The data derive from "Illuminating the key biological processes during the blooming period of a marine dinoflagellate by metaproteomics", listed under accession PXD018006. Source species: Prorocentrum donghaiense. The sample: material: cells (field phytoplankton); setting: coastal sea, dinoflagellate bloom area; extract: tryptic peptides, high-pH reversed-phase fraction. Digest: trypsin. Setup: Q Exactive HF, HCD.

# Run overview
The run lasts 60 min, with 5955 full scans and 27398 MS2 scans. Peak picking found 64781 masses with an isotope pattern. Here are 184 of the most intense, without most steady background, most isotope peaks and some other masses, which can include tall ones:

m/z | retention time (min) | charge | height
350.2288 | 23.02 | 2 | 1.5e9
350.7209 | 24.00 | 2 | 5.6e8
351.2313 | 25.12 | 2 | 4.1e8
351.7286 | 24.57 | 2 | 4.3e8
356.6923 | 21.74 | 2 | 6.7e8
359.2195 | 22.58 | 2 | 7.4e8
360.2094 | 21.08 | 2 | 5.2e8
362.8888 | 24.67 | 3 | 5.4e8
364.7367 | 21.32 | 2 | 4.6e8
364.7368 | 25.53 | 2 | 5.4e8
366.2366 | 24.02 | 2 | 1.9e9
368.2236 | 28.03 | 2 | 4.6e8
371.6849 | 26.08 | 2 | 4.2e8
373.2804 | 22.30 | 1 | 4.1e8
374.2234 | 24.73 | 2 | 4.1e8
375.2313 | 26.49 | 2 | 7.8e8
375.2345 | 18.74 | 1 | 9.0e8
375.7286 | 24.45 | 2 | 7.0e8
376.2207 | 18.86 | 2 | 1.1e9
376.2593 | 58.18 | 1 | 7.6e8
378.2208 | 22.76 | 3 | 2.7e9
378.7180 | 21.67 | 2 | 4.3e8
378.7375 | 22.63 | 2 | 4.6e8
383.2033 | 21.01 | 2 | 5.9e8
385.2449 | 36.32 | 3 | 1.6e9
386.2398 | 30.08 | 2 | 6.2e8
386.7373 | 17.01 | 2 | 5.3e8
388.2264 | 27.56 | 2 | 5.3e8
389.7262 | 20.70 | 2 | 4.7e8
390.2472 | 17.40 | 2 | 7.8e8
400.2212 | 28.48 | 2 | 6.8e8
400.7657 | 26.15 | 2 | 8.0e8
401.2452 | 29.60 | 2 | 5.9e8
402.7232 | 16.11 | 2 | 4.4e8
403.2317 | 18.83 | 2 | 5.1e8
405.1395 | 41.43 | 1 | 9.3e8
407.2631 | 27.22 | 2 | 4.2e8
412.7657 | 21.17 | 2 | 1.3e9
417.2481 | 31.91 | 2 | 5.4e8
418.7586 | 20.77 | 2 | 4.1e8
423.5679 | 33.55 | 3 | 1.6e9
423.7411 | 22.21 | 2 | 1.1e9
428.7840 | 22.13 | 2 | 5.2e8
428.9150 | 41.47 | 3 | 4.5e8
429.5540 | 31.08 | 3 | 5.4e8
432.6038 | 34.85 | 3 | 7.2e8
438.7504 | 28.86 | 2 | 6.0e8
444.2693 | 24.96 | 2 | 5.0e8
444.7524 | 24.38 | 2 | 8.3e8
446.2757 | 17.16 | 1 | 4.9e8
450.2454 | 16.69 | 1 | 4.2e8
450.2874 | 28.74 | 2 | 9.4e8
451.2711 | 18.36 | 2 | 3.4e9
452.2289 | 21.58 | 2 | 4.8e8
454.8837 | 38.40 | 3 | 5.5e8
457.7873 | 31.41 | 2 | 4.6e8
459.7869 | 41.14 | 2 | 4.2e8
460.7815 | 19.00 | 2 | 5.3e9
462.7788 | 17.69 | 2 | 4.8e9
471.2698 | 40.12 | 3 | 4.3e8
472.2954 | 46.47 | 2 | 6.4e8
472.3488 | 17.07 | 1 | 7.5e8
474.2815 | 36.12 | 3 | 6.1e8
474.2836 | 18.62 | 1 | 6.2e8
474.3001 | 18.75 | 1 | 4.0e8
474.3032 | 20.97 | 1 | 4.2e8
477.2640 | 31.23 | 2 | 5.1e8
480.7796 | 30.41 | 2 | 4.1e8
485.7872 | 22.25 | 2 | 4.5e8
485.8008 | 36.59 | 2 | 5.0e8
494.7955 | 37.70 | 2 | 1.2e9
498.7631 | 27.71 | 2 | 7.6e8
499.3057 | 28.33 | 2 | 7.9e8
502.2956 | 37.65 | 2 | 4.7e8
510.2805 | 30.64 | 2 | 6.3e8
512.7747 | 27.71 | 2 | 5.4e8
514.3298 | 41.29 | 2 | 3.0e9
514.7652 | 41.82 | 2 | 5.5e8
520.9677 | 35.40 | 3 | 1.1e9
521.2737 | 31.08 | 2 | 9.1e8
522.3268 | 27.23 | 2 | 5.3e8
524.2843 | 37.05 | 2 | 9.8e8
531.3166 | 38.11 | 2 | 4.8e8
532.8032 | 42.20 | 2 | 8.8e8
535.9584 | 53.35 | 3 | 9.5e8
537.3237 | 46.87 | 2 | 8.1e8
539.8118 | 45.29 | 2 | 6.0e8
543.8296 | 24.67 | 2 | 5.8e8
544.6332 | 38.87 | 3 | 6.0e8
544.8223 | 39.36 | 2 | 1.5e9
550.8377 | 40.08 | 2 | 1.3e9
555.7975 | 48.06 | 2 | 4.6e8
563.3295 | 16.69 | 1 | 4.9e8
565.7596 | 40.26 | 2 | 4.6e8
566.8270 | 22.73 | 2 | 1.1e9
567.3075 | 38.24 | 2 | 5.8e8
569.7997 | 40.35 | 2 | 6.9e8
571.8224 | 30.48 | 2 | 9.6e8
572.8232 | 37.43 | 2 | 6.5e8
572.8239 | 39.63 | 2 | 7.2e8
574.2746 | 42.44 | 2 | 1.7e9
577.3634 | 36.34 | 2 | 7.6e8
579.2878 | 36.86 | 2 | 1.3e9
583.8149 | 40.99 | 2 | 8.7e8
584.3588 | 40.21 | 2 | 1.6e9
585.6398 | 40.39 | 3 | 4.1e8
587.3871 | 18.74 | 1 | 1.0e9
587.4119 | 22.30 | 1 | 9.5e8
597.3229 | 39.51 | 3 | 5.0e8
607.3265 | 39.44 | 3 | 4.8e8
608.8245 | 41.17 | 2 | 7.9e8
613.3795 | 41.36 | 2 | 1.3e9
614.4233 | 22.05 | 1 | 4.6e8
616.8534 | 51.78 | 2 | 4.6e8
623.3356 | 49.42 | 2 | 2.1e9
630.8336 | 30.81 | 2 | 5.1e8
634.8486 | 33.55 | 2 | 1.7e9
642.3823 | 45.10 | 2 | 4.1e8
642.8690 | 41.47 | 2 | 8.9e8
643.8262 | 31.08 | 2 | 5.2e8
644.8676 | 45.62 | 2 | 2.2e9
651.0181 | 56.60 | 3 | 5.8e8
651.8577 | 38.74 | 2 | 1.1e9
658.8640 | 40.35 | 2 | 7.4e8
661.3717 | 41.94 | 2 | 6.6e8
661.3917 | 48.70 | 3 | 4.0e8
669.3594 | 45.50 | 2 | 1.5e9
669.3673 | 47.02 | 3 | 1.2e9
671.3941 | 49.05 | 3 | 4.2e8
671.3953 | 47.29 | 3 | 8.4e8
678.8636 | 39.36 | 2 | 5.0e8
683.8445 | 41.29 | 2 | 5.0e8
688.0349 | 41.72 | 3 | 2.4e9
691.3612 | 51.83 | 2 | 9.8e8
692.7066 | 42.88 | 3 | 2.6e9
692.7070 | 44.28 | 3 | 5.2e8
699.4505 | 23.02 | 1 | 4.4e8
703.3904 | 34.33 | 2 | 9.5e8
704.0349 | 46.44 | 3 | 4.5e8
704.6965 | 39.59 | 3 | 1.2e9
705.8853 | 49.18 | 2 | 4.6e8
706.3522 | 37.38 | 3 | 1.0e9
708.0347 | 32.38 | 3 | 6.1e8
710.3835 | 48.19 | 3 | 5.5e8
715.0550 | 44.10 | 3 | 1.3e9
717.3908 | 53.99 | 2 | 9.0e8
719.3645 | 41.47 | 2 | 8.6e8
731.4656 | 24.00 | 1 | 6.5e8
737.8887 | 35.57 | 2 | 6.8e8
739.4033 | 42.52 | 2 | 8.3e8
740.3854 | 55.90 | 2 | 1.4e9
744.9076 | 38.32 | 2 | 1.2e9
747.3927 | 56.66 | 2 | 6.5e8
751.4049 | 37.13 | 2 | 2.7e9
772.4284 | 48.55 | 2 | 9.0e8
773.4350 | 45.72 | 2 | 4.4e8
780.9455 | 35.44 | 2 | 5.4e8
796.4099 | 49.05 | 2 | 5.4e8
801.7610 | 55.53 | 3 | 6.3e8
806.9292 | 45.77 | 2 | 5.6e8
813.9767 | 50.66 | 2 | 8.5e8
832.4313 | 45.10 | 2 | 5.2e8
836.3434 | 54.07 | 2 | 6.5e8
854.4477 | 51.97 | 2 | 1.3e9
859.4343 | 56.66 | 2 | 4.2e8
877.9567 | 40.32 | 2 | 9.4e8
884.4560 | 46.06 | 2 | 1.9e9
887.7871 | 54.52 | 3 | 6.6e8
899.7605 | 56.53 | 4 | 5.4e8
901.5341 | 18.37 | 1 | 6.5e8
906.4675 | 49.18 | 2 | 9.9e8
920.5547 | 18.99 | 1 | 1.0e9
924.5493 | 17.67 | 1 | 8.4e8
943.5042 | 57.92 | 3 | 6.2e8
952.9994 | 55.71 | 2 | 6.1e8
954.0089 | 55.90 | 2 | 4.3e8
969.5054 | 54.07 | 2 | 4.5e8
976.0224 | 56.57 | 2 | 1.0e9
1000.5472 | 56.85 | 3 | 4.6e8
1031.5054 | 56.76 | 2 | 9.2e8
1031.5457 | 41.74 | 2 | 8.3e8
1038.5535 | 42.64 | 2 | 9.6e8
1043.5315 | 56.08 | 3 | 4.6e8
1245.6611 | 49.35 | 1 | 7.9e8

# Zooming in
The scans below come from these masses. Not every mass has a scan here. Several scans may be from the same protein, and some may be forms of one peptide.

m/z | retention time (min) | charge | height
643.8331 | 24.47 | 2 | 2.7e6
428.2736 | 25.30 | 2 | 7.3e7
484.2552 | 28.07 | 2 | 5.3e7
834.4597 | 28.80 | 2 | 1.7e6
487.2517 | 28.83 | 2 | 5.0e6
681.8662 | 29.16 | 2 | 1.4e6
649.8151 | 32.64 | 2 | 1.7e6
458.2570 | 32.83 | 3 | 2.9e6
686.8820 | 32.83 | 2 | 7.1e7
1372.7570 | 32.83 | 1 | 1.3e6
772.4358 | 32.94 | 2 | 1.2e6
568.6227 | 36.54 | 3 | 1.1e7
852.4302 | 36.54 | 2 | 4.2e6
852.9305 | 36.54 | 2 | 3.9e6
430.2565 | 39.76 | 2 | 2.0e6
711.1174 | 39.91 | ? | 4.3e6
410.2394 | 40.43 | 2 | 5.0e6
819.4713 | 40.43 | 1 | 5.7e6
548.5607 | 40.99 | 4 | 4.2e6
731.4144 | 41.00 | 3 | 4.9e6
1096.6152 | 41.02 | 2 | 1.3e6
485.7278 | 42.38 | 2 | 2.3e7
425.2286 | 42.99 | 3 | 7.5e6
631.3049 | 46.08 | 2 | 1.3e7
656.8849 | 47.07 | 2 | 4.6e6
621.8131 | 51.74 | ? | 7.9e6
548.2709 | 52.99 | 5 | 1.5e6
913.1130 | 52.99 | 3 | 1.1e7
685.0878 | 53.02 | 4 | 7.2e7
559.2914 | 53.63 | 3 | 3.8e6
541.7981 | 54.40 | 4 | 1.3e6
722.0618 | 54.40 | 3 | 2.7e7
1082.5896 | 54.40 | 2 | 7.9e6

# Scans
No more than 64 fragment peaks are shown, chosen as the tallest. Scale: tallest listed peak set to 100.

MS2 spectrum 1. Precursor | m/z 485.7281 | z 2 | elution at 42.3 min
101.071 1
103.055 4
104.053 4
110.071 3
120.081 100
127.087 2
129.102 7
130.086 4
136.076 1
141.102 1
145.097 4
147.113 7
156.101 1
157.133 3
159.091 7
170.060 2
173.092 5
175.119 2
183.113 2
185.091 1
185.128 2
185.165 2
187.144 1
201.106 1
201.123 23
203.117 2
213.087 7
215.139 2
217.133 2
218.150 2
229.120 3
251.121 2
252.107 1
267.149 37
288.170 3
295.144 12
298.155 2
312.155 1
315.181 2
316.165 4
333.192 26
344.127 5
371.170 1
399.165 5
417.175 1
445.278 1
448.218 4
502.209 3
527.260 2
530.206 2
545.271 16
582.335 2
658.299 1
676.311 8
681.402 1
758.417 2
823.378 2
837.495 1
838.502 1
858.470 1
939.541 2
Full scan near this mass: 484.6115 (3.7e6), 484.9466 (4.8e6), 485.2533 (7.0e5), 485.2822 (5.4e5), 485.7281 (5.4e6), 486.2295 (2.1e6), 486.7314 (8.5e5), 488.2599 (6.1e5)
Peak identities:
| m/z | ion |
|---|---|
| 147.113 | y1 |
| 333.192 | y2 |
| 448.218 | y3 |
| 545.271 | y4 |
| 676.311 | y5 |
| 823.378 | y6 |
| 295.144 | b2 |
| 129.102 | y1-H2O |
| 130.086 | y1-NH3 |
| 315.181 | y2-H2O |
| 316.165 | y2-NH3 |
| 527.260 | y4-H2O |
| 658.299 | y5-H2O |
| 267.149 | a2 |
| 185.091 | int PD-CO |
| 213.087 | int PD |
| 344.127 | int MPD |
| 399.165 | int PDW |
| 530.206 | int MPDW |
| 104.053 | imm M |
| 120.081 | imm F |
| 159.091 | imm W |
Peptide call: FFMPDWK 0.99

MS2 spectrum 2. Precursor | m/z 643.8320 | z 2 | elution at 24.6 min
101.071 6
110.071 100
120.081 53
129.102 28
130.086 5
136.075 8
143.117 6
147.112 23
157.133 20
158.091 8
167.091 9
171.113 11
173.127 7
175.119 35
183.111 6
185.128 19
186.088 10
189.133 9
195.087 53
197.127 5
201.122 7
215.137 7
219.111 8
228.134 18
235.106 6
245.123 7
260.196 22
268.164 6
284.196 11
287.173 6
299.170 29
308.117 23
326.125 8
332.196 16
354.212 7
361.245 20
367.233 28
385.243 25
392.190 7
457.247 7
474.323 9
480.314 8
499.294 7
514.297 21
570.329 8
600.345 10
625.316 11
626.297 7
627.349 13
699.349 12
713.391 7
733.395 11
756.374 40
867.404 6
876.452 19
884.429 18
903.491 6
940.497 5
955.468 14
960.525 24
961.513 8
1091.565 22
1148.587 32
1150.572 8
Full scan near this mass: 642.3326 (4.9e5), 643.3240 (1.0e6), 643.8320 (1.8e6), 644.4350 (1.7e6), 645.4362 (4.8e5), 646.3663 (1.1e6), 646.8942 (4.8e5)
Peak identities:
| m/z | ion |
|---|---|
| 175.119 | y1 |
| 499.294 | y5 |
| 570.329 | y6 |
| 733.395 | y7 |
| 903.491 | y9 |
| 960.525 | y10 |
| 1091.565 | y11 |
| 1148.587 | y12 |
| 195.087 | b2 |
| 326.125 | b3 |
| 158.091 | y1-NH3 |
| 354.212 | y3-NH3 |
| 308.117 | b3-H2O |
| 167.091 | a2 |
| 228.134 | int GGL |
| 268.164 | int APV |
| 110.071 | imm H |
| 136.075 | imm Y |
Peptide call: HGMGGLYAGAPVR picked at isotope +1 0.99

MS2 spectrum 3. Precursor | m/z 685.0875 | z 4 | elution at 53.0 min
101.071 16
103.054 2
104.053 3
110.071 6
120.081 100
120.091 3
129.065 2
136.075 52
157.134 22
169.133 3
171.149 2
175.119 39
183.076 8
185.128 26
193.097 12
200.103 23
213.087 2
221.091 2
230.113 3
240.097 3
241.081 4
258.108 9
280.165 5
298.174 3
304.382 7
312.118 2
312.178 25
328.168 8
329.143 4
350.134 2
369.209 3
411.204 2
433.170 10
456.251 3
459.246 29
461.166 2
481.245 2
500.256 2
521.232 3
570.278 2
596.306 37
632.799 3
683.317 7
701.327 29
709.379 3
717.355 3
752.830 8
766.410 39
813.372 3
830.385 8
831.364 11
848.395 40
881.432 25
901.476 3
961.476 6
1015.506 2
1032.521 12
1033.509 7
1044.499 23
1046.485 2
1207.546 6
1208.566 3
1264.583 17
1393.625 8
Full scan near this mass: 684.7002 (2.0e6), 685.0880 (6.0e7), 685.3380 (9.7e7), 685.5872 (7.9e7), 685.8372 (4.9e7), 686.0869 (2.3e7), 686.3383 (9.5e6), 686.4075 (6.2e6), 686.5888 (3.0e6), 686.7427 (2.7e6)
Peak identities:
| m/z | ion |
|---|---|
| 175.119 | y1 |
| 312.178 | y2 |
| 459.246 | y3 |
| 596.306 | y4 |
| 709.379 | y5 |
| 766.410 | y6 |
| 881.432 | y7 |
| 1044.499 | y8 |
| 1264.583 | y10 |
| 632.799 | y10²⁺ |
| 1393.625 | y11 |
| 328.168 | b3 |
| 500.256 | b5 |
| 701.327 | b7 |
| 848.395 | b8 |
| 961.476 | b9 |
| 1032.521 | b10 |
| 752.830 | y12-NH3²⁺ |
| 411.204 | b4-H2O |
| 683.317 | b7-H2O |
| 830.385 | b8-H2O |
| 831.364 | b8-NH3 |
| 157.134 | int IA-CO |
| 185.128 | int IA |
| 193.097 | int GY-CO |
| 200.103 | int AQ |
| 221.091 | int GY |
| 230.113 | int QE-CO |
| 240.097 | int QE-H2O |
| 258.108 | int QE |
| 280.165 | int PVT-H2O |
| 298.174 | int PVT |
| 329.143 | int AQE |
| 350.134 | int EGY |
| 101.071 | imm Q |
| 104.053 | imm M |
| 110.071 | imm H |
| 120.081 | imm F |
| 136.075 | imm Y |
Peptide call: MPVTASNFIALAQEGYYDGIHFHR 0.98

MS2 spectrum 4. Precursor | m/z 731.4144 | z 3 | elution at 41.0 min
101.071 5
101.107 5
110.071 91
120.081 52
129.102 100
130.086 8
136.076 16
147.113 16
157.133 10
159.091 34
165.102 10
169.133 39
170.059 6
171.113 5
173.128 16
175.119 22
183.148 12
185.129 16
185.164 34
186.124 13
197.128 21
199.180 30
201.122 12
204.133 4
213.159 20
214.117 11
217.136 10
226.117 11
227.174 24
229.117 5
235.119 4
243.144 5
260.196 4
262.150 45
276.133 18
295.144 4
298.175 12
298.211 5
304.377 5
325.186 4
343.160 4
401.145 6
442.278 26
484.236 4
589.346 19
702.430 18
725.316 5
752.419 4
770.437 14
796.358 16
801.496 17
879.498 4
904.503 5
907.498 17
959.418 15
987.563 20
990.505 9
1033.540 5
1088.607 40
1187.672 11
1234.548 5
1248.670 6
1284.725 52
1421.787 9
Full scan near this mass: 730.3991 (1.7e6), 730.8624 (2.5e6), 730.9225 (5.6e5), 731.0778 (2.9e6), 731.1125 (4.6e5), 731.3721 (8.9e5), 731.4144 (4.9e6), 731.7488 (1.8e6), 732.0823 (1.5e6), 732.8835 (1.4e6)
Peak identities:
| m/z | ion |
|---|---|
| 175.119 | y1 |
| 442.278 | y4 |
| 589.346 | y5 |
| 702.430 | y6 |
| 801.496 | y7 |
| 987.563 | y9 |
| 1088.607 | y10 |
| 1187.672 | y11 |
| 1284.725 | y12 |
| 1421.787 | y13 |
| 243.144 | b2 |
| 770.437 | b7 |
| 907.498 | b8 |
| 226.117 | b2-NH3 |
| 325.186 | b3-NH3 |
| 752.419 | b7-H2O |
| 101.107 | a1 |
| 879.498 | a8 |
| 298.175 | int PVT |
| 343.160 | int NVE |
| 484.236 | int PVTGE |
| 110.071 | imm H |
| 120.081 | imm F |
Peptide call: KNVEVSIHPVTGEVLFPLGR picked at isotope +1 0.99

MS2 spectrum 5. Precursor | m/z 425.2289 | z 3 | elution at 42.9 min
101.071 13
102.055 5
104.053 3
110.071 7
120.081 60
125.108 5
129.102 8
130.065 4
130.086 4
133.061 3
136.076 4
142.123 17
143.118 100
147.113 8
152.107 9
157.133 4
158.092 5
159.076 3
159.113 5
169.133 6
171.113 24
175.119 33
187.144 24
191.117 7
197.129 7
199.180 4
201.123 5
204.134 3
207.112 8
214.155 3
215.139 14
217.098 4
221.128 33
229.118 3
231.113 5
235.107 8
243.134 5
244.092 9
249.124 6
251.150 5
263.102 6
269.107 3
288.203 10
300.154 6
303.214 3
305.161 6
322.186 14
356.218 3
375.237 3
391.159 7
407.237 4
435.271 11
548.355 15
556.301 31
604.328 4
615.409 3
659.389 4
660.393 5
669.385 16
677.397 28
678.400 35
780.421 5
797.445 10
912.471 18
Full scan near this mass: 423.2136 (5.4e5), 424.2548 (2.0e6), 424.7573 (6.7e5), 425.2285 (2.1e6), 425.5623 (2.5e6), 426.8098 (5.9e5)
Peak identities:
| m/z | ion |
|---|---|
| 175.119 | y1 |
| 322.186 | y2 |
| 435.271 | y3 |
| 912.471 | y7 |
| 215.139 | b2 |
| 158.092 | y1-NH3 |
| 305.161 | y2-NH3 |
| 197.129 | b2-H2O |
| 187.144 | a2 |
| 104.053 | imm M |
| 120.081 | imm F |
Peptide call: TLFSMKMLFR 0.65; alternatively none of these 0.35

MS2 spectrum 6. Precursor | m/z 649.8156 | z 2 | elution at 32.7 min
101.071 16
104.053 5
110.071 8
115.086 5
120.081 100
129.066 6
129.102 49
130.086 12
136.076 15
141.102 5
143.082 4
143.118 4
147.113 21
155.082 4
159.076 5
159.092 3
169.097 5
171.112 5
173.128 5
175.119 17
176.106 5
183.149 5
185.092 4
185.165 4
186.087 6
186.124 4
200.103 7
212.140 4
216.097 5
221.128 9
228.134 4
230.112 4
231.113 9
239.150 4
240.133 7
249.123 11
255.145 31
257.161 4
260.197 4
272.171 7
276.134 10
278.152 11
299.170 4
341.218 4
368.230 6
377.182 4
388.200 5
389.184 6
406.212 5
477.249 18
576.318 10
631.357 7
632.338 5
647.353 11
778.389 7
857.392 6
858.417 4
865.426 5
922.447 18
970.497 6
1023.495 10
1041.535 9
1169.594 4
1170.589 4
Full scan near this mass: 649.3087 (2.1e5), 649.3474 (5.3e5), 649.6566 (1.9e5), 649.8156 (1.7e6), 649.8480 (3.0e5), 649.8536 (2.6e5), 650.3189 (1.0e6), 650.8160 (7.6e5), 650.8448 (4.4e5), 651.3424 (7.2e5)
Peak identities:
| m/z | ion |
|---|---|
| 147.113 | y1 |
| 278.152 | y2 |
| 406.212 | y3 |
| 477.249 | y4 |
| 576.318 | y5 |
| 647.353 | y6 |
| 778.389 | y7 |
| 865.426 | y8 |
| 922.447 | y9 |
| 1023.495 | y10 |
| 129.066 | b2 |
| 276.134 | b3 |
| 377.182 | b4 |
| 129.102 | y1-H2O |
| 130.086 | y1-NH3 |
| 388.200 | y3-H2O |
| 389.184 | y3-NH3 |
| 101.071 | a2 |
| 143.118 | int AV-CO |
| 159.076 | int TG |
| 171.112 | int AV |
| 200.103 | int AQ |
| 221.128 | int FT-CO |
| 231.113 | int FT-H2O |
| 249.123 | int FT |
| 299.170 | int VAQ |
| 104.053 | imm M |
| 120.081 | imm F |
Peptide call: GAFTGSMAVAQMK 0.99

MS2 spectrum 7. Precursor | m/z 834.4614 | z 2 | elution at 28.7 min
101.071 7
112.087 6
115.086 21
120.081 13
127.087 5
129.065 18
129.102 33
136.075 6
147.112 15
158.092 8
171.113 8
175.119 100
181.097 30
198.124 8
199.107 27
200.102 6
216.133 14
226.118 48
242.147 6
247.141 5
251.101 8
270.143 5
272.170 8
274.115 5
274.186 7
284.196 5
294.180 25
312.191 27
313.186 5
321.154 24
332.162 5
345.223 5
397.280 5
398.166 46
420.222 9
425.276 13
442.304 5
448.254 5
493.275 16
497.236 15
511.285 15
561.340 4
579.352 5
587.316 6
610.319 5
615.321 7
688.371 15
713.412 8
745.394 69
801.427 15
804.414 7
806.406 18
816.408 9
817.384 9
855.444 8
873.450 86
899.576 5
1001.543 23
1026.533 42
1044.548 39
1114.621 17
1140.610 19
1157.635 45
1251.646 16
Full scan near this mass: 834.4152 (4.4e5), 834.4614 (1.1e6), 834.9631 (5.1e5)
Peak identities:
| m/z | ion |
|---|---|
| 175.119 | y1 |
| 274.186 | y2 |
| 345.223 | y3 |
| 688.371 | y6 |
| 745.394 | y7 |
| 873.450 | y8 |
| 1044.548 | y9 |
| 1157.635 | y10 |
| 129.065 | b2 |
| 200.102 | b3 |
| 511.285 | b6 |
| 158.092 | y1-NH3 |
| 855.444 | y8-H2O |
| 1026.533 | y9-H2O |
| 1140.610 | y10-NH3 |
| 493.275 | b6-H2O |
| 101.071 | a2 |
| 171.113 | int AV |
| 181.097 | int PT-H2O |
| 199.107 | int PT |
| 270.143 | int APT |
| 294.180 | int PTI-H2O |
| 312.191 | int PTI |
| 425.276 | int PTIL |
| 112.087 | imm R-NH3 |
Peptide call: GAAPTILK[+43.0058]QGTNQAVR 0.90

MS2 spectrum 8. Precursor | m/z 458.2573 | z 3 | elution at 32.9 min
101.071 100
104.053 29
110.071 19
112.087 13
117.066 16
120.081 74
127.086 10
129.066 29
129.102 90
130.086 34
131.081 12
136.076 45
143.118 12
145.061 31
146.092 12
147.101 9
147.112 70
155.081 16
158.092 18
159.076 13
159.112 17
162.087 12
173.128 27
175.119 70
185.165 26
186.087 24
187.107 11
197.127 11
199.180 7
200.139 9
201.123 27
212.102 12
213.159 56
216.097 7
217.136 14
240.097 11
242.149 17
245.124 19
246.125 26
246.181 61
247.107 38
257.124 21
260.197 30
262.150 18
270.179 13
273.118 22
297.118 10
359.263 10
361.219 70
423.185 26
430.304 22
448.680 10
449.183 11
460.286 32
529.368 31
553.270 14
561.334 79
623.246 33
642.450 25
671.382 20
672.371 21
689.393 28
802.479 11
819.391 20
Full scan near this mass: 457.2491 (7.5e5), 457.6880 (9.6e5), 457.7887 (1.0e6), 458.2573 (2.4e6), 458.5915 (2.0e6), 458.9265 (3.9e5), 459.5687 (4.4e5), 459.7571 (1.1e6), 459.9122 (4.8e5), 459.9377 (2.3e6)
Peak identities:
| m/z | ion |
|---|---|
| 175.119 | y1 |
| 262.150 | y2 |
| 361.219 | y3 |
| 460.286 | y4 |
| 561.334 | y5 |
| 689.393 | y6 |
| 802.479 | y7 |
| 129.066 | b2 |
| 257.124 | b3 |
| 158.092 | y1-NH3 |
| 245.124 | y2-NH3 |
| 671.382 | y6-H2O |
| 672.371 | y6-NH3 |
| 240.097 | b3-NH3 |
| 553.270 | b6-H2O |
| 101.071 | a2 |
| 112.087 | imm R-NH3 |
Peptide call: AGQQSVLQTVVSR 0.99

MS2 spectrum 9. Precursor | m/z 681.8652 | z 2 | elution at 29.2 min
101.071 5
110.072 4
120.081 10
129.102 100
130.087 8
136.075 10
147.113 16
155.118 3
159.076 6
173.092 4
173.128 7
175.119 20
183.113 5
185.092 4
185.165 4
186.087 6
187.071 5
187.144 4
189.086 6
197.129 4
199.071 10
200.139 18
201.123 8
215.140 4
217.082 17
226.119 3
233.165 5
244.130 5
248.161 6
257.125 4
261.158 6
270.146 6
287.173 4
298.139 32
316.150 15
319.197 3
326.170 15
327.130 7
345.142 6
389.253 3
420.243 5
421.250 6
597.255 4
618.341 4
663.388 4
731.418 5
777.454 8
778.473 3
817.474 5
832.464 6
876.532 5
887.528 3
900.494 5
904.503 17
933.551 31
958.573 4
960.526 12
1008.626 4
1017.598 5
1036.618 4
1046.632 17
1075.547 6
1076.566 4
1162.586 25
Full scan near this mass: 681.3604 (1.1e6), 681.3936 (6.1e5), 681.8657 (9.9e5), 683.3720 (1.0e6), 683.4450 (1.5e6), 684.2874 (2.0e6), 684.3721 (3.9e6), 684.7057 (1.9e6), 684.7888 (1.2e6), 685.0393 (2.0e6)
Peak identities:
| m/z | ion |
|---|---|
| 175.119 | y1 |
| 389.253 | y3 |
| 731.418 | y6 |
| 832.464 | y7 |
| 960.526 | y9 |
| 1075.547 | y10 |
| 1162.586 | y11 |
| 200.139 | b2 |
| 287.173 | b3 |
| 316.150 | b7²⁺ |
| 183.113 | b2-NH3 |
| 270.146 | b3-NH3 |
| 345.142 | int DGAT |
Peptide call: AKSDGATGWVTIR picked at isotope +1 0.99

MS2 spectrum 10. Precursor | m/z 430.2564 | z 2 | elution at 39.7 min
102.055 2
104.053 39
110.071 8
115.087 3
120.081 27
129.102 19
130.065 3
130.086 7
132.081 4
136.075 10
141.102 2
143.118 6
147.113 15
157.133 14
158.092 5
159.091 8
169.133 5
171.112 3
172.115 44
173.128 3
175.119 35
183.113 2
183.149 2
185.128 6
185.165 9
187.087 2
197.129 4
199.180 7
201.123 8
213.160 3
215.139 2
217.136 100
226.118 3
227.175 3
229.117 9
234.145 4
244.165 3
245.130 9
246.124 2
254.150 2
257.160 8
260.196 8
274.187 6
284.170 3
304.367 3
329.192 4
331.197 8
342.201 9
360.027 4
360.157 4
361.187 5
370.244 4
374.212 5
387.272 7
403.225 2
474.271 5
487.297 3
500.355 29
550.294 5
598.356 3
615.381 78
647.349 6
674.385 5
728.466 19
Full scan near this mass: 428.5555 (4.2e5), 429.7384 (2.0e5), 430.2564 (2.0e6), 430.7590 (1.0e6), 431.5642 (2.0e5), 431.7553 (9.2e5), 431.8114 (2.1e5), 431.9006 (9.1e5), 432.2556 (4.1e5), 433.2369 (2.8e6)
Peak identities:
| m/z | ion |
|---|---|
| 175.119 | y1 |
| 274.187 | y2 |
| 387.272 | y3 |
| 500.355 | y4 |
| 615.381 | y5 |
| 728.466 | y6 |
| 245.130 | b2 |
| 360.157 | b3 |
| 158.092 | y1-NH3 |
| 257.160 | y2-NH3 |
| 370.244 | y3-NH3 |
| 598.356 | y5-NH3 |
| 217.136 | a2 |
| 185.165 | int LV-CO |
| 199.180 | int LL-CO |
| 201.123 | int ID-CO |
| 213.160 | int LV |
| 227.175 | int LL |
| 229.117 | int ID |
| 342.201 | int IDL |
| 104.053 | imm M |
Peptide call: MIDLLVR 0.99

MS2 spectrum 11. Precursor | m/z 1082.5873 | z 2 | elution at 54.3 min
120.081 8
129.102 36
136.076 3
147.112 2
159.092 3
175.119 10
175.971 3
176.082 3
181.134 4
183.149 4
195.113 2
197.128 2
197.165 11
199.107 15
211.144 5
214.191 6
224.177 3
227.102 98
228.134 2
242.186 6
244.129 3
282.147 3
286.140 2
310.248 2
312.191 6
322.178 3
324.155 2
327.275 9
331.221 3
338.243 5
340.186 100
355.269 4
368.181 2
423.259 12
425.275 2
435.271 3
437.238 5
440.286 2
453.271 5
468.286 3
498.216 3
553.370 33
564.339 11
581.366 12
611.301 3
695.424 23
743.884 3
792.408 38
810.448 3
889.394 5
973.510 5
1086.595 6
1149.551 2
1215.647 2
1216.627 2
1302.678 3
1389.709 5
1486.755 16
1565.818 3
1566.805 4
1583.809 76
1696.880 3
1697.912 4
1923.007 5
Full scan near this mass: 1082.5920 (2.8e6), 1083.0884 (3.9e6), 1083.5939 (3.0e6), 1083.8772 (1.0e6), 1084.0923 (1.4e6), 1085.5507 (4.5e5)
Peak identities:
| m/z | ion |
|---|---|
| 175.119 | y1 |
| 435.271 | y3 |
| 695.424 | y5 |
| 810.448 | y6 |
| 973.510 | y7 |
| 1086.595 | y8 |
| 1215.647 | y9 |
| 1302.678 | y10 |
| 1389.709 | y11 |
| 1486.755 | y12 |
| 743.884 | y12²⁺ |
| 1583.809 | y13 |
| 792.408 | y13²⁺ |
| 1696.880 | y14 |
| 1923.007 | y16 |
| 242.186 | b2 |
| 468.286 | b4 |
| 581.366 | b5 |
| 1565.818 | y13-H2O |
| 224.177 | b2-H2O |
| 564.339 | b5-NH3 |
| 214.191 | a2 |
| 440.286 | a4 |
| 553.370 | a5 |
| 282.147 | int PPS |
| 322.178 | int IPE-H2O |
| 340.186 | int IPE |
| 437.238 | int PEIP |
| 453.271 | int IPEI |
| 498.216 | int PPSSE |
| 611.301 | int PPSSEI |
| 120.081 | imm F |
| 136.076 | imm Y |
Peptide call: KIPEIPPSSEIYDFIIFR 0.99

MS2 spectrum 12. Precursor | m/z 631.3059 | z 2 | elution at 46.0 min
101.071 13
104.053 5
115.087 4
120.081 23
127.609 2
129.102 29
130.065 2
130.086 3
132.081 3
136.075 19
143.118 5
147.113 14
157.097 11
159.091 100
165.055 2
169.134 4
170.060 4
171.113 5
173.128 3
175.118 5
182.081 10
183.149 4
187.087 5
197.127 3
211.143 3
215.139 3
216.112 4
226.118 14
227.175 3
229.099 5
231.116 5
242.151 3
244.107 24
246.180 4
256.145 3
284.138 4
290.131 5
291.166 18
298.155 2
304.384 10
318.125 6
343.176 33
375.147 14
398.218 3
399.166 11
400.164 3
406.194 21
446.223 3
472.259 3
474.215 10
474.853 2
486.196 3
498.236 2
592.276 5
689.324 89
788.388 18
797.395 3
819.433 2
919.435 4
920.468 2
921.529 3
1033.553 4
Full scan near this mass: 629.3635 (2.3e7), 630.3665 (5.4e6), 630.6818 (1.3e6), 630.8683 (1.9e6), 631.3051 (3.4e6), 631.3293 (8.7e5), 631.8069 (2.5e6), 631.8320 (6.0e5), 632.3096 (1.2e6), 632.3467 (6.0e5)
Peak identities:
| m/z | ion |
|---|---|
| 147.113 | y1 |
| 291.166 | y3 |
| 406.194 | y4 |
| 592.276 | y5 |
| 689.324 | y6 |
| 788.388 | y7 |
| 919.435 | y8 |
| 157.097 | b2 |
| 343.176 | b3 |
| 474.215 | b4 |
| 130.086 | y1-NH3 |
| 129.102 | a2 |
| 446.223 | a4 |
| 169.134 | int VP-CO |
| 197.127 | int VP |
| 216.112 | int GW-CO |
| 231.116 | int MV |
| 244.107 | int GW |
| 256.145 | int PW-CO |
| 284.138 | int PW |
| 290.131 | int WM-CO |
| 318.125 | int WM |
| 375.147 | int GWM |
| 399.166 | int PWD |
| 486.196 | int PWDS |
| 498.236 | int VPWD |
| 104.053 | imm M |
| 159.091 | imm W |
Peptide call: VGWMVPWDSGK 0.99

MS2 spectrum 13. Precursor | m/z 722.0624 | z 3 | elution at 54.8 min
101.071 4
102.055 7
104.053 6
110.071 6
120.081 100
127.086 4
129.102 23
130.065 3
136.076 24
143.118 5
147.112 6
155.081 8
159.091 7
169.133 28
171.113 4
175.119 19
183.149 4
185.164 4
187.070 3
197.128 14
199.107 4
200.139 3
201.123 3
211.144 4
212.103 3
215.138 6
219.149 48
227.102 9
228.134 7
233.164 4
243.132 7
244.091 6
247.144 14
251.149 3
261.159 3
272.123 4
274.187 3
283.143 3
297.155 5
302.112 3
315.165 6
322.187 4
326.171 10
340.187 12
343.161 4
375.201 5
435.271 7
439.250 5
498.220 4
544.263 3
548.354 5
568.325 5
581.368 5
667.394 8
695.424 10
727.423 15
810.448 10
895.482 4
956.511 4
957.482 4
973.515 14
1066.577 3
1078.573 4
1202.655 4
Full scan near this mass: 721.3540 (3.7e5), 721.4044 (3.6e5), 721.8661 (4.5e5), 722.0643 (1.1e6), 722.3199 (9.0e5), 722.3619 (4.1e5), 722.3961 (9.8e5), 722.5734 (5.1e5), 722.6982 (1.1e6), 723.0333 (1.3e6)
The same neutral mass as scan 11, at another charge. Recurring here: that scan's b5, y1, y3, y5, y6 and y7.
Peak identities:
| m/z | ion |
|---|---|
| 175.119 | y1 |
| 322.187 | y2 |
| 435.271 | y3 |
| 548.354 | y4 |
| 695.424 | y5 |
| 810.448 | y6 |
| 973.515 | y7 |
| 581.368 | b5 |
| 1078.573 | b10 |
| 272.123 | int PSS |
| 340.187 | int IPE |
| 498.220 | int PPSSE |
| 102.055 | imm E |
| 120.081 | imm F |
| 136.076 | imm Y |
Peptide call: KIPEIPPSSEIYDFIIFR 0.99

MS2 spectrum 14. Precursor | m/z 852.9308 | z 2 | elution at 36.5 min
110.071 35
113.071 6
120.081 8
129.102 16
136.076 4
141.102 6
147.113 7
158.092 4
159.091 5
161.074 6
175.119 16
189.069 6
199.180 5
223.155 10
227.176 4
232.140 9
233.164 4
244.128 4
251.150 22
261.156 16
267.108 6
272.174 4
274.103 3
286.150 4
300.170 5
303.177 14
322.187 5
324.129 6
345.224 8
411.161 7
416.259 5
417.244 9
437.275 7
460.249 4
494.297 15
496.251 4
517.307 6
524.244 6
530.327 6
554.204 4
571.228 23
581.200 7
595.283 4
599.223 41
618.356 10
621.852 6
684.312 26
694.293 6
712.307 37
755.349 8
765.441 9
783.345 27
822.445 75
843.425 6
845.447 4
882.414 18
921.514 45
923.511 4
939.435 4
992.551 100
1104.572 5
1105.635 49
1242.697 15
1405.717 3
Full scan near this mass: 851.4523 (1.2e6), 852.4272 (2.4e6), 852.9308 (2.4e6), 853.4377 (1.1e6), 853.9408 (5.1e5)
Peak identities:
| m/z | ion |
|---|---|
| 175.119 | y1 |
| 232.140 | y2 |
| 303.177 | y3 |
| 416.259 | y4 |
| 517.307 | y5 |
| 618.356 | y6 |
| 822.445 | y8 |
| 921.514 | y9 |
| 992.551 | y10 |
| 1105.635 | y11 |
| 1242.697 | y12 |
| 621.852 | y12²⁺ |
| 189.069 | b2 |
| 599.223 | b6 |
| 712.307 | b7 |
| 783.345 | b8 |
| 882.414 | b9 |
| 939.435 | b10 |
| 158.092 | y1-NH3 |
| 286.150 | y3-NH3 |
| 694.293 | b7-H2O |
| 161.074 | a2 |
| 571.228 | a6 |
| 684.312 | a7 |
| 755.349 | a8 |
| 843.425 | parent-H2O²⁺ |
| 223.155 | int HL-CO |
| 251.150 | int HL |
| 267.108 | int EH |
| 274.103 | int SGE |
| 322.187 | int HLA |
| 324.129 | int GEH |
| 411.161 | int SGEH |
| 110.071 | imm H |
| 120.081 | imm F |
Peptide call: GMSGEHLAVGFTTIAGR picked at isotope +1 0.99

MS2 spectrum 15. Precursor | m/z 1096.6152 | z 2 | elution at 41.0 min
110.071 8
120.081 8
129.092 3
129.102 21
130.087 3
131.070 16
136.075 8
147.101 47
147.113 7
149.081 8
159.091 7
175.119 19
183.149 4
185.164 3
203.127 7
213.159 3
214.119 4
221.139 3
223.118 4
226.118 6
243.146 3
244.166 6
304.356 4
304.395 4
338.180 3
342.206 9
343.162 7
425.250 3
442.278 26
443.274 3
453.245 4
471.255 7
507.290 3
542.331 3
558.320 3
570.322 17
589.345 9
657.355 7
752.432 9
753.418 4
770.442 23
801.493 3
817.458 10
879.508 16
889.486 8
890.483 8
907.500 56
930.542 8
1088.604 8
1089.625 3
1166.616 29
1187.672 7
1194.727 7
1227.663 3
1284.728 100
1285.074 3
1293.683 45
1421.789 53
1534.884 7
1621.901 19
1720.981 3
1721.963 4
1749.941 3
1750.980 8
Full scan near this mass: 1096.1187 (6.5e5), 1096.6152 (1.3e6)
Peak identities:
| m/z | ion |
|---|---|
| 175.119 | y1 |
| 442.278 | y4 |
| 589.345 | y5 |
| 801.493 | y7 |
| 930.542 | y8 |
| 1088.604 | y10 |
| 1187.672 | y11 |
| 1284.728 | y12 |
| 1421.789 | y13 |
| 1534.884 | y14 |
| 1621.901 | y15 |
| 1720.981 | y16 |
| 243.146 | b2 |
| 471.255 | b4 |
| 570.322 | b5 |
| 657.355 | b6 |
| 770.442 | b7 |
| 907.500 | b8 |
| 1749.941 | b16 |
| 425.250 | y4-NH3 |
| 226.118 | b2-NH3 |
| 453.245 | b4-H2O |
| 752.432 | b7-H2O |
| 753.418 | b7-NH3 |
| 889.486 | b8-H2O |
| 890.483 | b8-NH3 |
| 542.331 | a5 |
| 879.508 | a8 |
| 1721.963 | a16 |
| 185.164 | int VL-CO |
| 213.159 | int VL |
| 214.119 | int NV |
| 338.180 | int SIH |
| 343.162 | int NVE |
| 110.071 | imm H |
| 120.081 | imm F |
Peptide call: KNVEVSIHPVTGEVLFPLGR picked at isotope +1 0.99

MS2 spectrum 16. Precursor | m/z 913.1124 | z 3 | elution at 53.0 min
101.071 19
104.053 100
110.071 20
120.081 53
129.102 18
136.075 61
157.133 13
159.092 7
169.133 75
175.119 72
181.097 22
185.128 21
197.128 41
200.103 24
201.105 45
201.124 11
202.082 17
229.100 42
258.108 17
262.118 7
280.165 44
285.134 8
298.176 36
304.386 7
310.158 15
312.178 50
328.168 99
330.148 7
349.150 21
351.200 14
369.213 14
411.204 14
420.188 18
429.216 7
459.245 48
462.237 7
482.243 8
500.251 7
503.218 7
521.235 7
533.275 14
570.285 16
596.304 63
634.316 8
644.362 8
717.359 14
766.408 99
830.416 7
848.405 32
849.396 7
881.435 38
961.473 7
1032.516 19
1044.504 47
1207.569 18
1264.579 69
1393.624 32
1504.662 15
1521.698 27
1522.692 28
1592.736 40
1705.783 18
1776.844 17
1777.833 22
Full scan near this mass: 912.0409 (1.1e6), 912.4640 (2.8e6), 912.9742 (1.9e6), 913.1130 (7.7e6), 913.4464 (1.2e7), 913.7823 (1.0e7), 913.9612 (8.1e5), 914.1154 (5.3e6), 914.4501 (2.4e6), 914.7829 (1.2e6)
The same neutral mass as scan 3, at another charge and at about the same time. Recurring here: scan 3's y2, y3, y4, y6, y7, y8, y10 and y11.
Peak identities:
| m/z | ion |
|---|---|
| 175.119 | y1 |
| 312.178 | y2 |
| 459.245 | y3 |
| 596.304 | y4 |
| 766.408 | y6 |
| 881.435 | y7 |
| 1044.504 | y8 |
| 1207.569 | y9 |
| 1264.579 | y10 |
| 1393.624 | y11 |
| 1521.698 | y12 |
| 1592.736 | y13 |
| 1776.844 | y15 |
| 229.100 | b2 |
| 328.168 | b3 |
| 429.216 | b4 |
| 500.251 | b5 |
| 848.405 | b8 |
| 961.473 | b9 |
| 1032.516 | b10 |
| 1504.662 | y12-NH3 |
| 310.158 | b3-H2O |
| 411.204 | b4-H2O |
| 482.243 | b5-H2O |
| 201.105 | a2 |
| 157.133 | int IA-CO |
| 169.133 | int PV-CO |
| 185.128 | int IA |
| 197.128 | int PV |
| 200.103 | int AQ |
| 201.124 | int VT |
| 202.082 | int SN |
| 258.108 | int QE |
| 262.118 | int NF |
| 280.165 | int PVT-H2O |
| 285.134 | int HF |
| 298.176 | int PVT |
| 349.150 | int SNF |
| 369.213 | int PVTA |
| 420.188 | int ASNF |
| 462.237 | int SNFI |
| 570.285 | int PVTASN |
| 101.071 | imm Q |
| 104.053 | imm M |
| 110.071 | imm H |
| 120.081 | imm F |
| 136.075 | imm Y |
| 1522.692 | y12+i |
| 1777.833 | y15+i |
Peptide call: MPVTASNFIALAQEGYYDGIHFHR 0.99

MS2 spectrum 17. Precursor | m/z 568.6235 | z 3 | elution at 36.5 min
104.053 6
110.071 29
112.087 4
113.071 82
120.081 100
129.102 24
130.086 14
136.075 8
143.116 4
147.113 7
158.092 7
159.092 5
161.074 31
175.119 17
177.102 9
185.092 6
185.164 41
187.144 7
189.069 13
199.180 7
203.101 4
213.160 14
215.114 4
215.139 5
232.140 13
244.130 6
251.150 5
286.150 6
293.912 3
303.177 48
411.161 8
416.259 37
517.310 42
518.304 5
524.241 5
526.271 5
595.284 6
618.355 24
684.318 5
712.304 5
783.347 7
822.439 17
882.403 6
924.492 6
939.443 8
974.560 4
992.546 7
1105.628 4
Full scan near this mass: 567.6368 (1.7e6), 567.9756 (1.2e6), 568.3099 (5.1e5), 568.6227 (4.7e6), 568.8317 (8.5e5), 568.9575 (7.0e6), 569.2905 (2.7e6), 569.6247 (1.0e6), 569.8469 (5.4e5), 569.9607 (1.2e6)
Peak identities:
| m/z | ion |
|---|---|
| 175.119 | y1 |
| 232.140 | y2 |
| 303.177 | y3 |
| 416.259 | y4 |
| 517.310 | y5 |
| 618.355 | y6 |
| 822.439 | y8 |
| 992.546 | y10 |
| 1105.628 | y11 |
| 189.069 | b2 |
| 712.304 | b7 |
| 783.347 | b8 |
| 882.403 | b9 |
| 939.443 | b10 |
| 158.092 | y1-NH3 |
| 215.114 | y2-NH3 |
| 286.150 | y3-NH3 |
| 974.560 | y10-H2O |
| 161.074 | a2 |
| 185.092 | int TT-H2O |
| 187.144 | int TI-CO |
| 203.101 | int TT |
| 215.139 | int TI |
| 251.150 | int HL |
| 411.161 | int SGEH |
| 104.053 | imm M |
| 110.071 | imm H |
| 112.087 | imm R-NH3 |
| 120.081 | imm F |
Peptide call: GMSGEHLAVGFTTIAGR 0.99

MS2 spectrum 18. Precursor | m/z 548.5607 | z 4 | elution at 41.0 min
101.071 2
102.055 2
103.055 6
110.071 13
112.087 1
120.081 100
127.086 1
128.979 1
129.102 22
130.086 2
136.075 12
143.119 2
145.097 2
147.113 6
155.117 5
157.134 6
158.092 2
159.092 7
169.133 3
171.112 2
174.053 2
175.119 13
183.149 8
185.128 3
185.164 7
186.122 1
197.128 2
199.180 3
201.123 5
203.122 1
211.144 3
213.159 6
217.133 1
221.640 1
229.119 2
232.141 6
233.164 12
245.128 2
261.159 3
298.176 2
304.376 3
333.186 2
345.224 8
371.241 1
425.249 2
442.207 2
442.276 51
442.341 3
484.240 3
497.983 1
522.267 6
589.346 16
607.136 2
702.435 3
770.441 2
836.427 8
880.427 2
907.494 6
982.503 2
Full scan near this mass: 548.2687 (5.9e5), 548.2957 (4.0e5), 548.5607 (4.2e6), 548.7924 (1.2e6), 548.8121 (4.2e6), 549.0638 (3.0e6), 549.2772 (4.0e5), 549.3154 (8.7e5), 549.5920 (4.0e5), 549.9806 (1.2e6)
Peak identities:
| m/z | ion |
|---|---|
| 175.119 | y1 |
| 232.141 | y2 |
| 345.224 | y3 |
| 442.276 | y4 |
| 221.640 | y4²⁺ |
| 589.346 | y5 |
| 702.435 | y6 |
| 770.441 | b7 |
| 907.494 | b8 |
| 158.092 | y1-NH3 |
| 425.249 | y4-NH3 |
| 143.119 | int LG-CO |
| 169.133 | int PV-CO |
| 171.112 | int LG |
| 183.149 | int PL-CO |
| 185.164 | int VL-CO |
| 197.128 | int PV |
| 201.123 | int SI |
| 211.144 | int PL |
| 213.159 | int VL |
| 217.133 | int FP-CO |
| 229.119 | int VE |
| 233.164 | int LF-CO |
| 245.128 | int FP |
| 261.159 | int LF |
| 298.176 | int PVT |
| 484.240 | int PVTGE |
| 102.055 | imm E |
| 110.071 | imm H |
| 112.087 | imm R-NH3 |
| 120.081 | imm F |
Peptide call: KNVEVSIHPVTGEVLFPLGR 0.90

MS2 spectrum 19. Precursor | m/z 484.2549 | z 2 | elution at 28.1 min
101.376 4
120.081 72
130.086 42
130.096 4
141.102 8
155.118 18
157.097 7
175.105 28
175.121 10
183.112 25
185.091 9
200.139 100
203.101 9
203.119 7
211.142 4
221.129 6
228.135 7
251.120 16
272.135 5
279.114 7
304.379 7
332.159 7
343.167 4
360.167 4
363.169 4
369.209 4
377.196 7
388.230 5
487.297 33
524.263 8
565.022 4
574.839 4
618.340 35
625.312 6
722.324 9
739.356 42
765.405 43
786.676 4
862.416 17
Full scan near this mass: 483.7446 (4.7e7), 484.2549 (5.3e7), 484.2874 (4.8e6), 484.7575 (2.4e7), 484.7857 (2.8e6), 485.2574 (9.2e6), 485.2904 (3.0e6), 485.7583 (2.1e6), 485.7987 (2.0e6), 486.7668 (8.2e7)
Peak identities:
| m/z | ion |
|---|---|
| 175.121 | y1 |
| 388.230 | y3 |
| 487.297 | y4 |
| 618.340 | y5 |
| 765.405 | y6 |
| 203.101 | b2 |
| 272.135 | y2-NH3 |
| 185.091 | b2-H2O |
| 332.159 | b3-H2O |
| 175.105 | a2 |
| 251.120 | int FM-CO |
| 279.114 | int FM |
| 120.081 | imm F |
Peptide call: TTFMVVNR 0.90

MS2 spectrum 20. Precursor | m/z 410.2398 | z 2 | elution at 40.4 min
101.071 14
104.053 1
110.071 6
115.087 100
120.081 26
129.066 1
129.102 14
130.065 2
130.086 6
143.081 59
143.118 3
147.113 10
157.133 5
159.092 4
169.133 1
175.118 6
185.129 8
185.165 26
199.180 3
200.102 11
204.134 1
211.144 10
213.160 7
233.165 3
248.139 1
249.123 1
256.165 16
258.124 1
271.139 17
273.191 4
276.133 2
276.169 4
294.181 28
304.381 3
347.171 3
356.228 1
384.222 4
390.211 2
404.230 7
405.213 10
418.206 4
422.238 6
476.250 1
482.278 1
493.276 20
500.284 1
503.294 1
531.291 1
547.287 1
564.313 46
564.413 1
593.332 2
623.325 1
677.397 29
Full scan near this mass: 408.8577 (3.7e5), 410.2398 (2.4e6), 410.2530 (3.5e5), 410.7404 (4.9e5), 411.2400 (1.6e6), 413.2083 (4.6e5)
Peak identities:
| m/z | ion |
|---|---|
| 147.113 | y1 |
| 294.181 | y2 |
| 422.238 | y3 |
| 493.276 | y4 |
| 564.313 | y5 |
| 677.397 | y6 |
| 143.081 | b1 |
| 256.165 | b2 |
| 129.102 | y1-H2O |
| 130.086 | y1-NH3 |
| 276.169 | y2-H2O |
| 404.230 | y3-H2O |
| 405.213 | y3-NH3 |
| 476.250 | y4-NH3 |
| 547.287 | y5-NH3 |
| 115.087 | a1 |
| 157.133 | int LA-CO |
| 185.129 | int LA |
| 200.102 | int AQ |
| 248.139 | int QF-CO |
| 271.139 | int AAQ |
| 276.133 | int QF |
| 347.171 | int AQF |
| 384.222 | int LAAQ |
| 418.206 | int AAQF |
| 101.071 | imm Q |
| 120.081 | imm F |
Peptide call: [+43.0058]-VLAAQFK 0.85; alternatively none of these 0.15

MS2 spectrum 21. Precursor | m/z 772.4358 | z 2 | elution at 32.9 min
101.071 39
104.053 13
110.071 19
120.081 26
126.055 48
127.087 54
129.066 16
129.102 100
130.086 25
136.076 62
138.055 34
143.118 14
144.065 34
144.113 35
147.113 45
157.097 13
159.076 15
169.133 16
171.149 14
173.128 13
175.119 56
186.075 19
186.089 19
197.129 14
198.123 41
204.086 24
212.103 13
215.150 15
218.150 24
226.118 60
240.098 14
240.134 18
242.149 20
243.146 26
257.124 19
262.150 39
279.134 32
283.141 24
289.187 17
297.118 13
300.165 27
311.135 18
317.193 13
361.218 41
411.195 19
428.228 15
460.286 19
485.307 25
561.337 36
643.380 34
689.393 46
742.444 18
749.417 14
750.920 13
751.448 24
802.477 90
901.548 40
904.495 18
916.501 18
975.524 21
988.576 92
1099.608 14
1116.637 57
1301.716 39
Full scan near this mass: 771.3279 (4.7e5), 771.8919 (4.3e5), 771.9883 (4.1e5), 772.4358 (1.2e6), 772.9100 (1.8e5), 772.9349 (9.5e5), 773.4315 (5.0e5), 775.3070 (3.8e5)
Relative to scan 8, the neutral mass is about 171.11 Da heavier. Shared peaks include scan 8's y1, y2, y3, y4, y5, y6 and y7. Shifted by that mass: scan 8's b2 to 300.165 (b3 here), b3 to 428.228 (b4 here).
Peak identities:
| m/z | ion |
|---|---|
| 175.119 | y1 |
| 262.150 | y2 |
| 361.218 | y3 |
| 460.286 | y4 |
| 561.337 | y5 |
| 689.393 | y6 |
| 802.477 | y7 |
| 901.548 | y8 |
| 988.576 | y9 |
| 1116.637 | y10 |
| 1301.716 | y12 |
| 243.146 | b2 |
| 300.165 | b3 |
| 428.228 | b4 |
| 1099.608 | y10-NH3 |
| 226.118 | b2-NH3 |
| 283.141 | b3-NH3 |
| 411.195 | b4-NH3 |
| 144.113 | a1 |
| 215.150 | a2 |
| 129.066 | int AG |
| 186.089 | int GQ |
| 242.149 | int LQ |
| 257.124 | int QQ |
| 101.071 | imm Q |
Peptide call: [+43.0058]-KAGQQSVLQTVVSR 0.60; alternatively K[+43.0058]AGQQSVLQTVVSR 0.20; alternatively none of these 0.20
These differ only in where the modification sits.

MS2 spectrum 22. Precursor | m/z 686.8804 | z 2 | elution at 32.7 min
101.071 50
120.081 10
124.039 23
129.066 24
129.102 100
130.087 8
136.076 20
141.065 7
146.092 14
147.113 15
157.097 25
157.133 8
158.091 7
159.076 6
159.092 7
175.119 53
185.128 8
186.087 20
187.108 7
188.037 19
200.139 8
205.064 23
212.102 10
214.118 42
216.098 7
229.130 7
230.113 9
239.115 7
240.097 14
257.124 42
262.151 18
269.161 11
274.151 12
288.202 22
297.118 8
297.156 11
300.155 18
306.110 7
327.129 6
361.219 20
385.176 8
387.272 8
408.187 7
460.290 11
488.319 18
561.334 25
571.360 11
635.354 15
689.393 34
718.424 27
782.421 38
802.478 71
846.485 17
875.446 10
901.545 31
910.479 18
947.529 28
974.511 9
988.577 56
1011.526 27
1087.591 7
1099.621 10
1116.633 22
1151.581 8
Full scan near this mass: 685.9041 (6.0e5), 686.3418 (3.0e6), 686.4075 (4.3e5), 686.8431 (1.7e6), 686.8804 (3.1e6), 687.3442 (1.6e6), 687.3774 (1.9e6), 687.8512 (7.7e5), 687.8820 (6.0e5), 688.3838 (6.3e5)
The same neutral mass as scan 8, in a different charge state and at about the same time. Recurring here: that scan's b3, y1, y2, y3, y4, y5, y6 and y7.
Peak identities:
| m/z | ion |
|---|---|
| 175.119 | y1 |
| 262.151 | y2 |
| 361.219 | y3 |
| 460.290 | y4 |
| 561.334 | y5 |
| 689.393 | y6 |
| 802.478 | y7 |
| 901.545 | y8 |
| 988.577 | y9 |
| 1116.633 | y10 |
| 129.066 | b2 |
| 257.124 | b3 |
| 158.091 | y1-NH3 |
| 239.115 | b3-H2O |
| 240.097 | b3-NH3 |
| 101.071 | a2 |
| 229.130 | a3 |
| 186.087 | int GQ |
| 187.108 | int SV |
| 212.102 | int QT-H2O |
| 216.098 | int QS |
| 230.113 | int QT |
Peptide call: AGQQSVLQTVVSR 0.99

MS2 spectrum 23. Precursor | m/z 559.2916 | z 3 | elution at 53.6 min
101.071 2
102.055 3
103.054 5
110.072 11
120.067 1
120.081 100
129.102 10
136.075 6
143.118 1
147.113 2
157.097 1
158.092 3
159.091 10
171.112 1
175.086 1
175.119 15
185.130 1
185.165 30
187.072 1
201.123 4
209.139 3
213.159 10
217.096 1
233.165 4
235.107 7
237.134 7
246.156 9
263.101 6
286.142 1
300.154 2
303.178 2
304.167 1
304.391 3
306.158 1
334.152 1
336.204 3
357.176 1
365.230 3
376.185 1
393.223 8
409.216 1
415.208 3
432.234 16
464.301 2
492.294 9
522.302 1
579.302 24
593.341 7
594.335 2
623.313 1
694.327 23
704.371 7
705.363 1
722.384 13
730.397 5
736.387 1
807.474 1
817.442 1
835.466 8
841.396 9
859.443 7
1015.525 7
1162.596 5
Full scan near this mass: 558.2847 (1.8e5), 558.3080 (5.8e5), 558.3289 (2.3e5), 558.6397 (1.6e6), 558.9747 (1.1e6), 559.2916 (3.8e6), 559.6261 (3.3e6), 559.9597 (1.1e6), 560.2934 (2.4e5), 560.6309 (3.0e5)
Peak identities:
| m/z | ion |
|---|---|
| 175.119 | y1 |
| 246.156 | y2 |
| 432.234 | y3 |
| 579.302 | y4 |
| 694.327 | y5 |
| 841.396 | y6 |
| 157.097 | b2 |
| 393.223 | b4 |
| 492.294 | b5 |
| 593.341 | b6 |
| 722.384 | b7 |
| 835.466 | b8 |
| 158.092 | y1-NH3 |
| 415.208 | y3-NH3 |
| 704.371 | b7-H2O |
| 129.102 | a2 |
| 365.230 | a4 |
| 464.301 | a5 |
| 807.474 | a8 |
| 201.123 | int VT |
| 209.139 | int VH-CO |
| 235.107 | int FD-CO |
| 237.134 | int VH |
| 263.101 | int FD |
| 306.158 | int FW-CO |
| 334.152 | int FW |
| 336.204 | int VVH |
| 376.185 | int LFD |
| 102.055 | imm E |
| 110.072 | imm H |
| 120.081 | imm F |
| 159.091 | imm W |
Peptide call: GVVHVTELFDFWAR 0.99

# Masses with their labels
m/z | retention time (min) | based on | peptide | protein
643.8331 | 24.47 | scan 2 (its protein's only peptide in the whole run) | HGMGGLYAGAPVR picked at isotope +1 | Uncharacterized protein (A0ABN9QTS4) (rests on one peptide)
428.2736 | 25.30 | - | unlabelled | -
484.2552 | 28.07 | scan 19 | TTFMVVNR | Uncharacterized protein (A0ABN9S4G5)
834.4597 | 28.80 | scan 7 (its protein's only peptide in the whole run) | GAAPTILK[+43.0058]QGTNQAVR | Uncharacterized protein (A0ABN9QTS4) (rests on one peptide)
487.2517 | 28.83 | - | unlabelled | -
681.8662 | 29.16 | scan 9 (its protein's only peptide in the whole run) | AKSDGATGWVTIR picked at isotope +1 | EF-hand domain-containing protein (A0ABN9RT16) (rests on one peptide)
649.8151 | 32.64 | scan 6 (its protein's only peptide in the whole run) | GAFTGSMAVAQMK | Triosephosphate isomerase (A0ABN9XQS5) (rests on one peptide)
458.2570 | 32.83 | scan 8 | AGQQSVLQTVVSR | Sidoreflexin (A0ABN9VII3)
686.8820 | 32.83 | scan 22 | AGQQSVLQTVVSR | Sidoreflexin (A0ABN9VII3)
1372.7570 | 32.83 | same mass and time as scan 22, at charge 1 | AGQQSVLQTVVSR | Sidoreflexin (A0ABN9VII3)
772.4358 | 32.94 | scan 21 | [+43.0058]-KAGQQSVLQTVVSR (site uncertain) | Sidoreflexin (A0ABN9VII3)
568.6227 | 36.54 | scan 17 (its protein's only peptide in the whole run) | GMSGEHLAVGFTTIAGR | K Homology domain-containing protein (A0ABN9PTC2) (rests on one peptide)
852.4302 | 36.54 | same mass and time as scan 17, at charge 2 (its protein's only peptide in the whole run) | GMSGEHLAVGFTTIAGR | K Homology domain-containing protein (A0ABN9PTC2) (rests on one peptide)
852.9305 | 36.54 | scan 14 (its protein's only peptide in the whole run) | GMSGEHLAVGFTTIAGR picked at isotope +1 | K Homology domain-containing protein (A0ABN9PTC2) (rests on one peptide)
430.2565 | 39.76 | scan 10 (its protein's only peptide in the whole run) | MIDLLVR | Uncharacterized protein (A0ABN9XH24) (rests on one peptide)
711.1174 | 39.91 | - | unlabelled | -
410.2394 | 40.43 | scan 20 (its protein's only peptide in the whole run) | [+43.0058]-VLAAQFK | fructose-bisphosphate aldolase (A0ABN9QKV9) (rests on one peptide)
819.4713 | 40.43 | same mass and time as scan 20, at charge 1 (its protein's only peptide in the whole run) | [+43.0058]-VLAAQFK | fructose-bisphosphate aldolase (A0ABN9QKV9) (rests on one peptide)
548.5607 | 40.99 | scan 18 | KNVEVSIHPVTGEVLFPLGR | Sidoreflexin (A0ABN9VII3)
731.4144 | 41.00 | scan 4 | KNVEVSIHPVTGEVLFPLGR picked at isotope +1 | Sidoreflexin (A0ABN9VII3)
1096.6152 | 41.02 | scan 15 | KNVEVSIHPVTGEVLFPLGR picked at isotope +1 | Sidoreflexin (A0ABN9VII3)
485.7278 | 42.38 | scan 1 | FFMPDWK | Uncharacterized protein (A0ABN9S4G5)
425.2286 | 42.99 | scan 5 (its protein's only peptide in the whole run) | TLFSMKMLFR (uncertain) | Phospholipase/carboxylesterase/thioesterase domain-containing protein (A0ABN9Q3E3), if the peptide is right (rests on one peptide)
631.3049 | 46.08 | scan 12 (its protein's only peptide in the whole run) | VGWMVPWDSGK | EF-hand domain-containing protein (A0ABN9RT16) (rests on one peptide)
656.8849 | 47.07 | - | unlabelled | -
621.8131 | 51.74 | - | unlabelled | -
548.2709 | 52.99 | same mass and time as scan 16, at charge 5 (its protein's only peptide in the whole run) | MPVTASNFIALAQEGYYDGIHFHR | peptidylprolyl isomerase (A0ABN9TLY7) (rests on one peptide)
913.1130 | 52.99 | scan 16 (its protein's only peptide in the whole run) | MPVTASNFIALAQEGYYDGIHFHR | peptidylprolyl isomerase (A0ABN9TLY7) (rests on one peptide)
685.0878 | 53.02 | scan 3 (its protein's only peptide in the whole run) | MPVTASNFIALAQEGYYDGIHFHR | peptidylprolyl isomerase (A0ABN9TLY7) (rests on one peptide)
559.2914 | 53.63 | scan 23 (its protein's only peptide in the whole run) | GVVHVTELFDFWAR | S1 motif domain-containing protein (A0ABN9UDR0) (rests on one peptide)
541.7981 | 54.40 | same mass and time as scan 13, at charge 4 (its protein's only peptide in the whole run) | KIPEIPPSSEIYDFIIFR | Lsm14-like N-terminal domain-containing protein (A0ABN9XU38) (rests on one peptide)
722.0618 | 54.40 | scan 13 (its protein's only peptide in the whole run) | KIPEIPPSSEIYDFIIFR | Lsm14-like N-terminal domain-containing protein (A0ABN9XU38) (rests on one peptide)
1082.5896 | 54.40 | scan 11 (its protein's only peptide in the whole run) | KIPEIPPSSEIYDFIIFR | Lsm14-like N-terminal domain-containing protein (A0ABN9XU38) (rests on one peptide)

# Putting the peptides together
- Scans 1 and 19: 2 peptides of Uncharacterized protein (PCOR1329_LOCUS26427, A0ABN9S4G5, Prorocentrum cordatum). These scans cover residues 709-716 and 787-793 of its 1754 residues.
- Scans 2 and 7: 2 peptides of Uncharacterized protein (PCOR1329_LOCUS14853, A0ABN9QTS4, Prorocentrum cordatum). These scans cover residues 62-74 and 168-183 of its 276 residues.
- Scans 4, 8, 15, 18, 21 and 22: 3 peptides of Sidoreflexin (PCOR1329_LOCUS58042, A0ABN9VII3, Prorocentrum cordatum). These scans cover residues 146-165 and 294-307 of its 394 residues.
- Scans 9 and 12: 2 peptides of EF-hand domain-containing protein (PCOR1329_LOCUS23331, A0ABN9RT16, Prorocentrum cordatum). These scans cover residues 98-108 and 1891-1903 of its 2028 residues.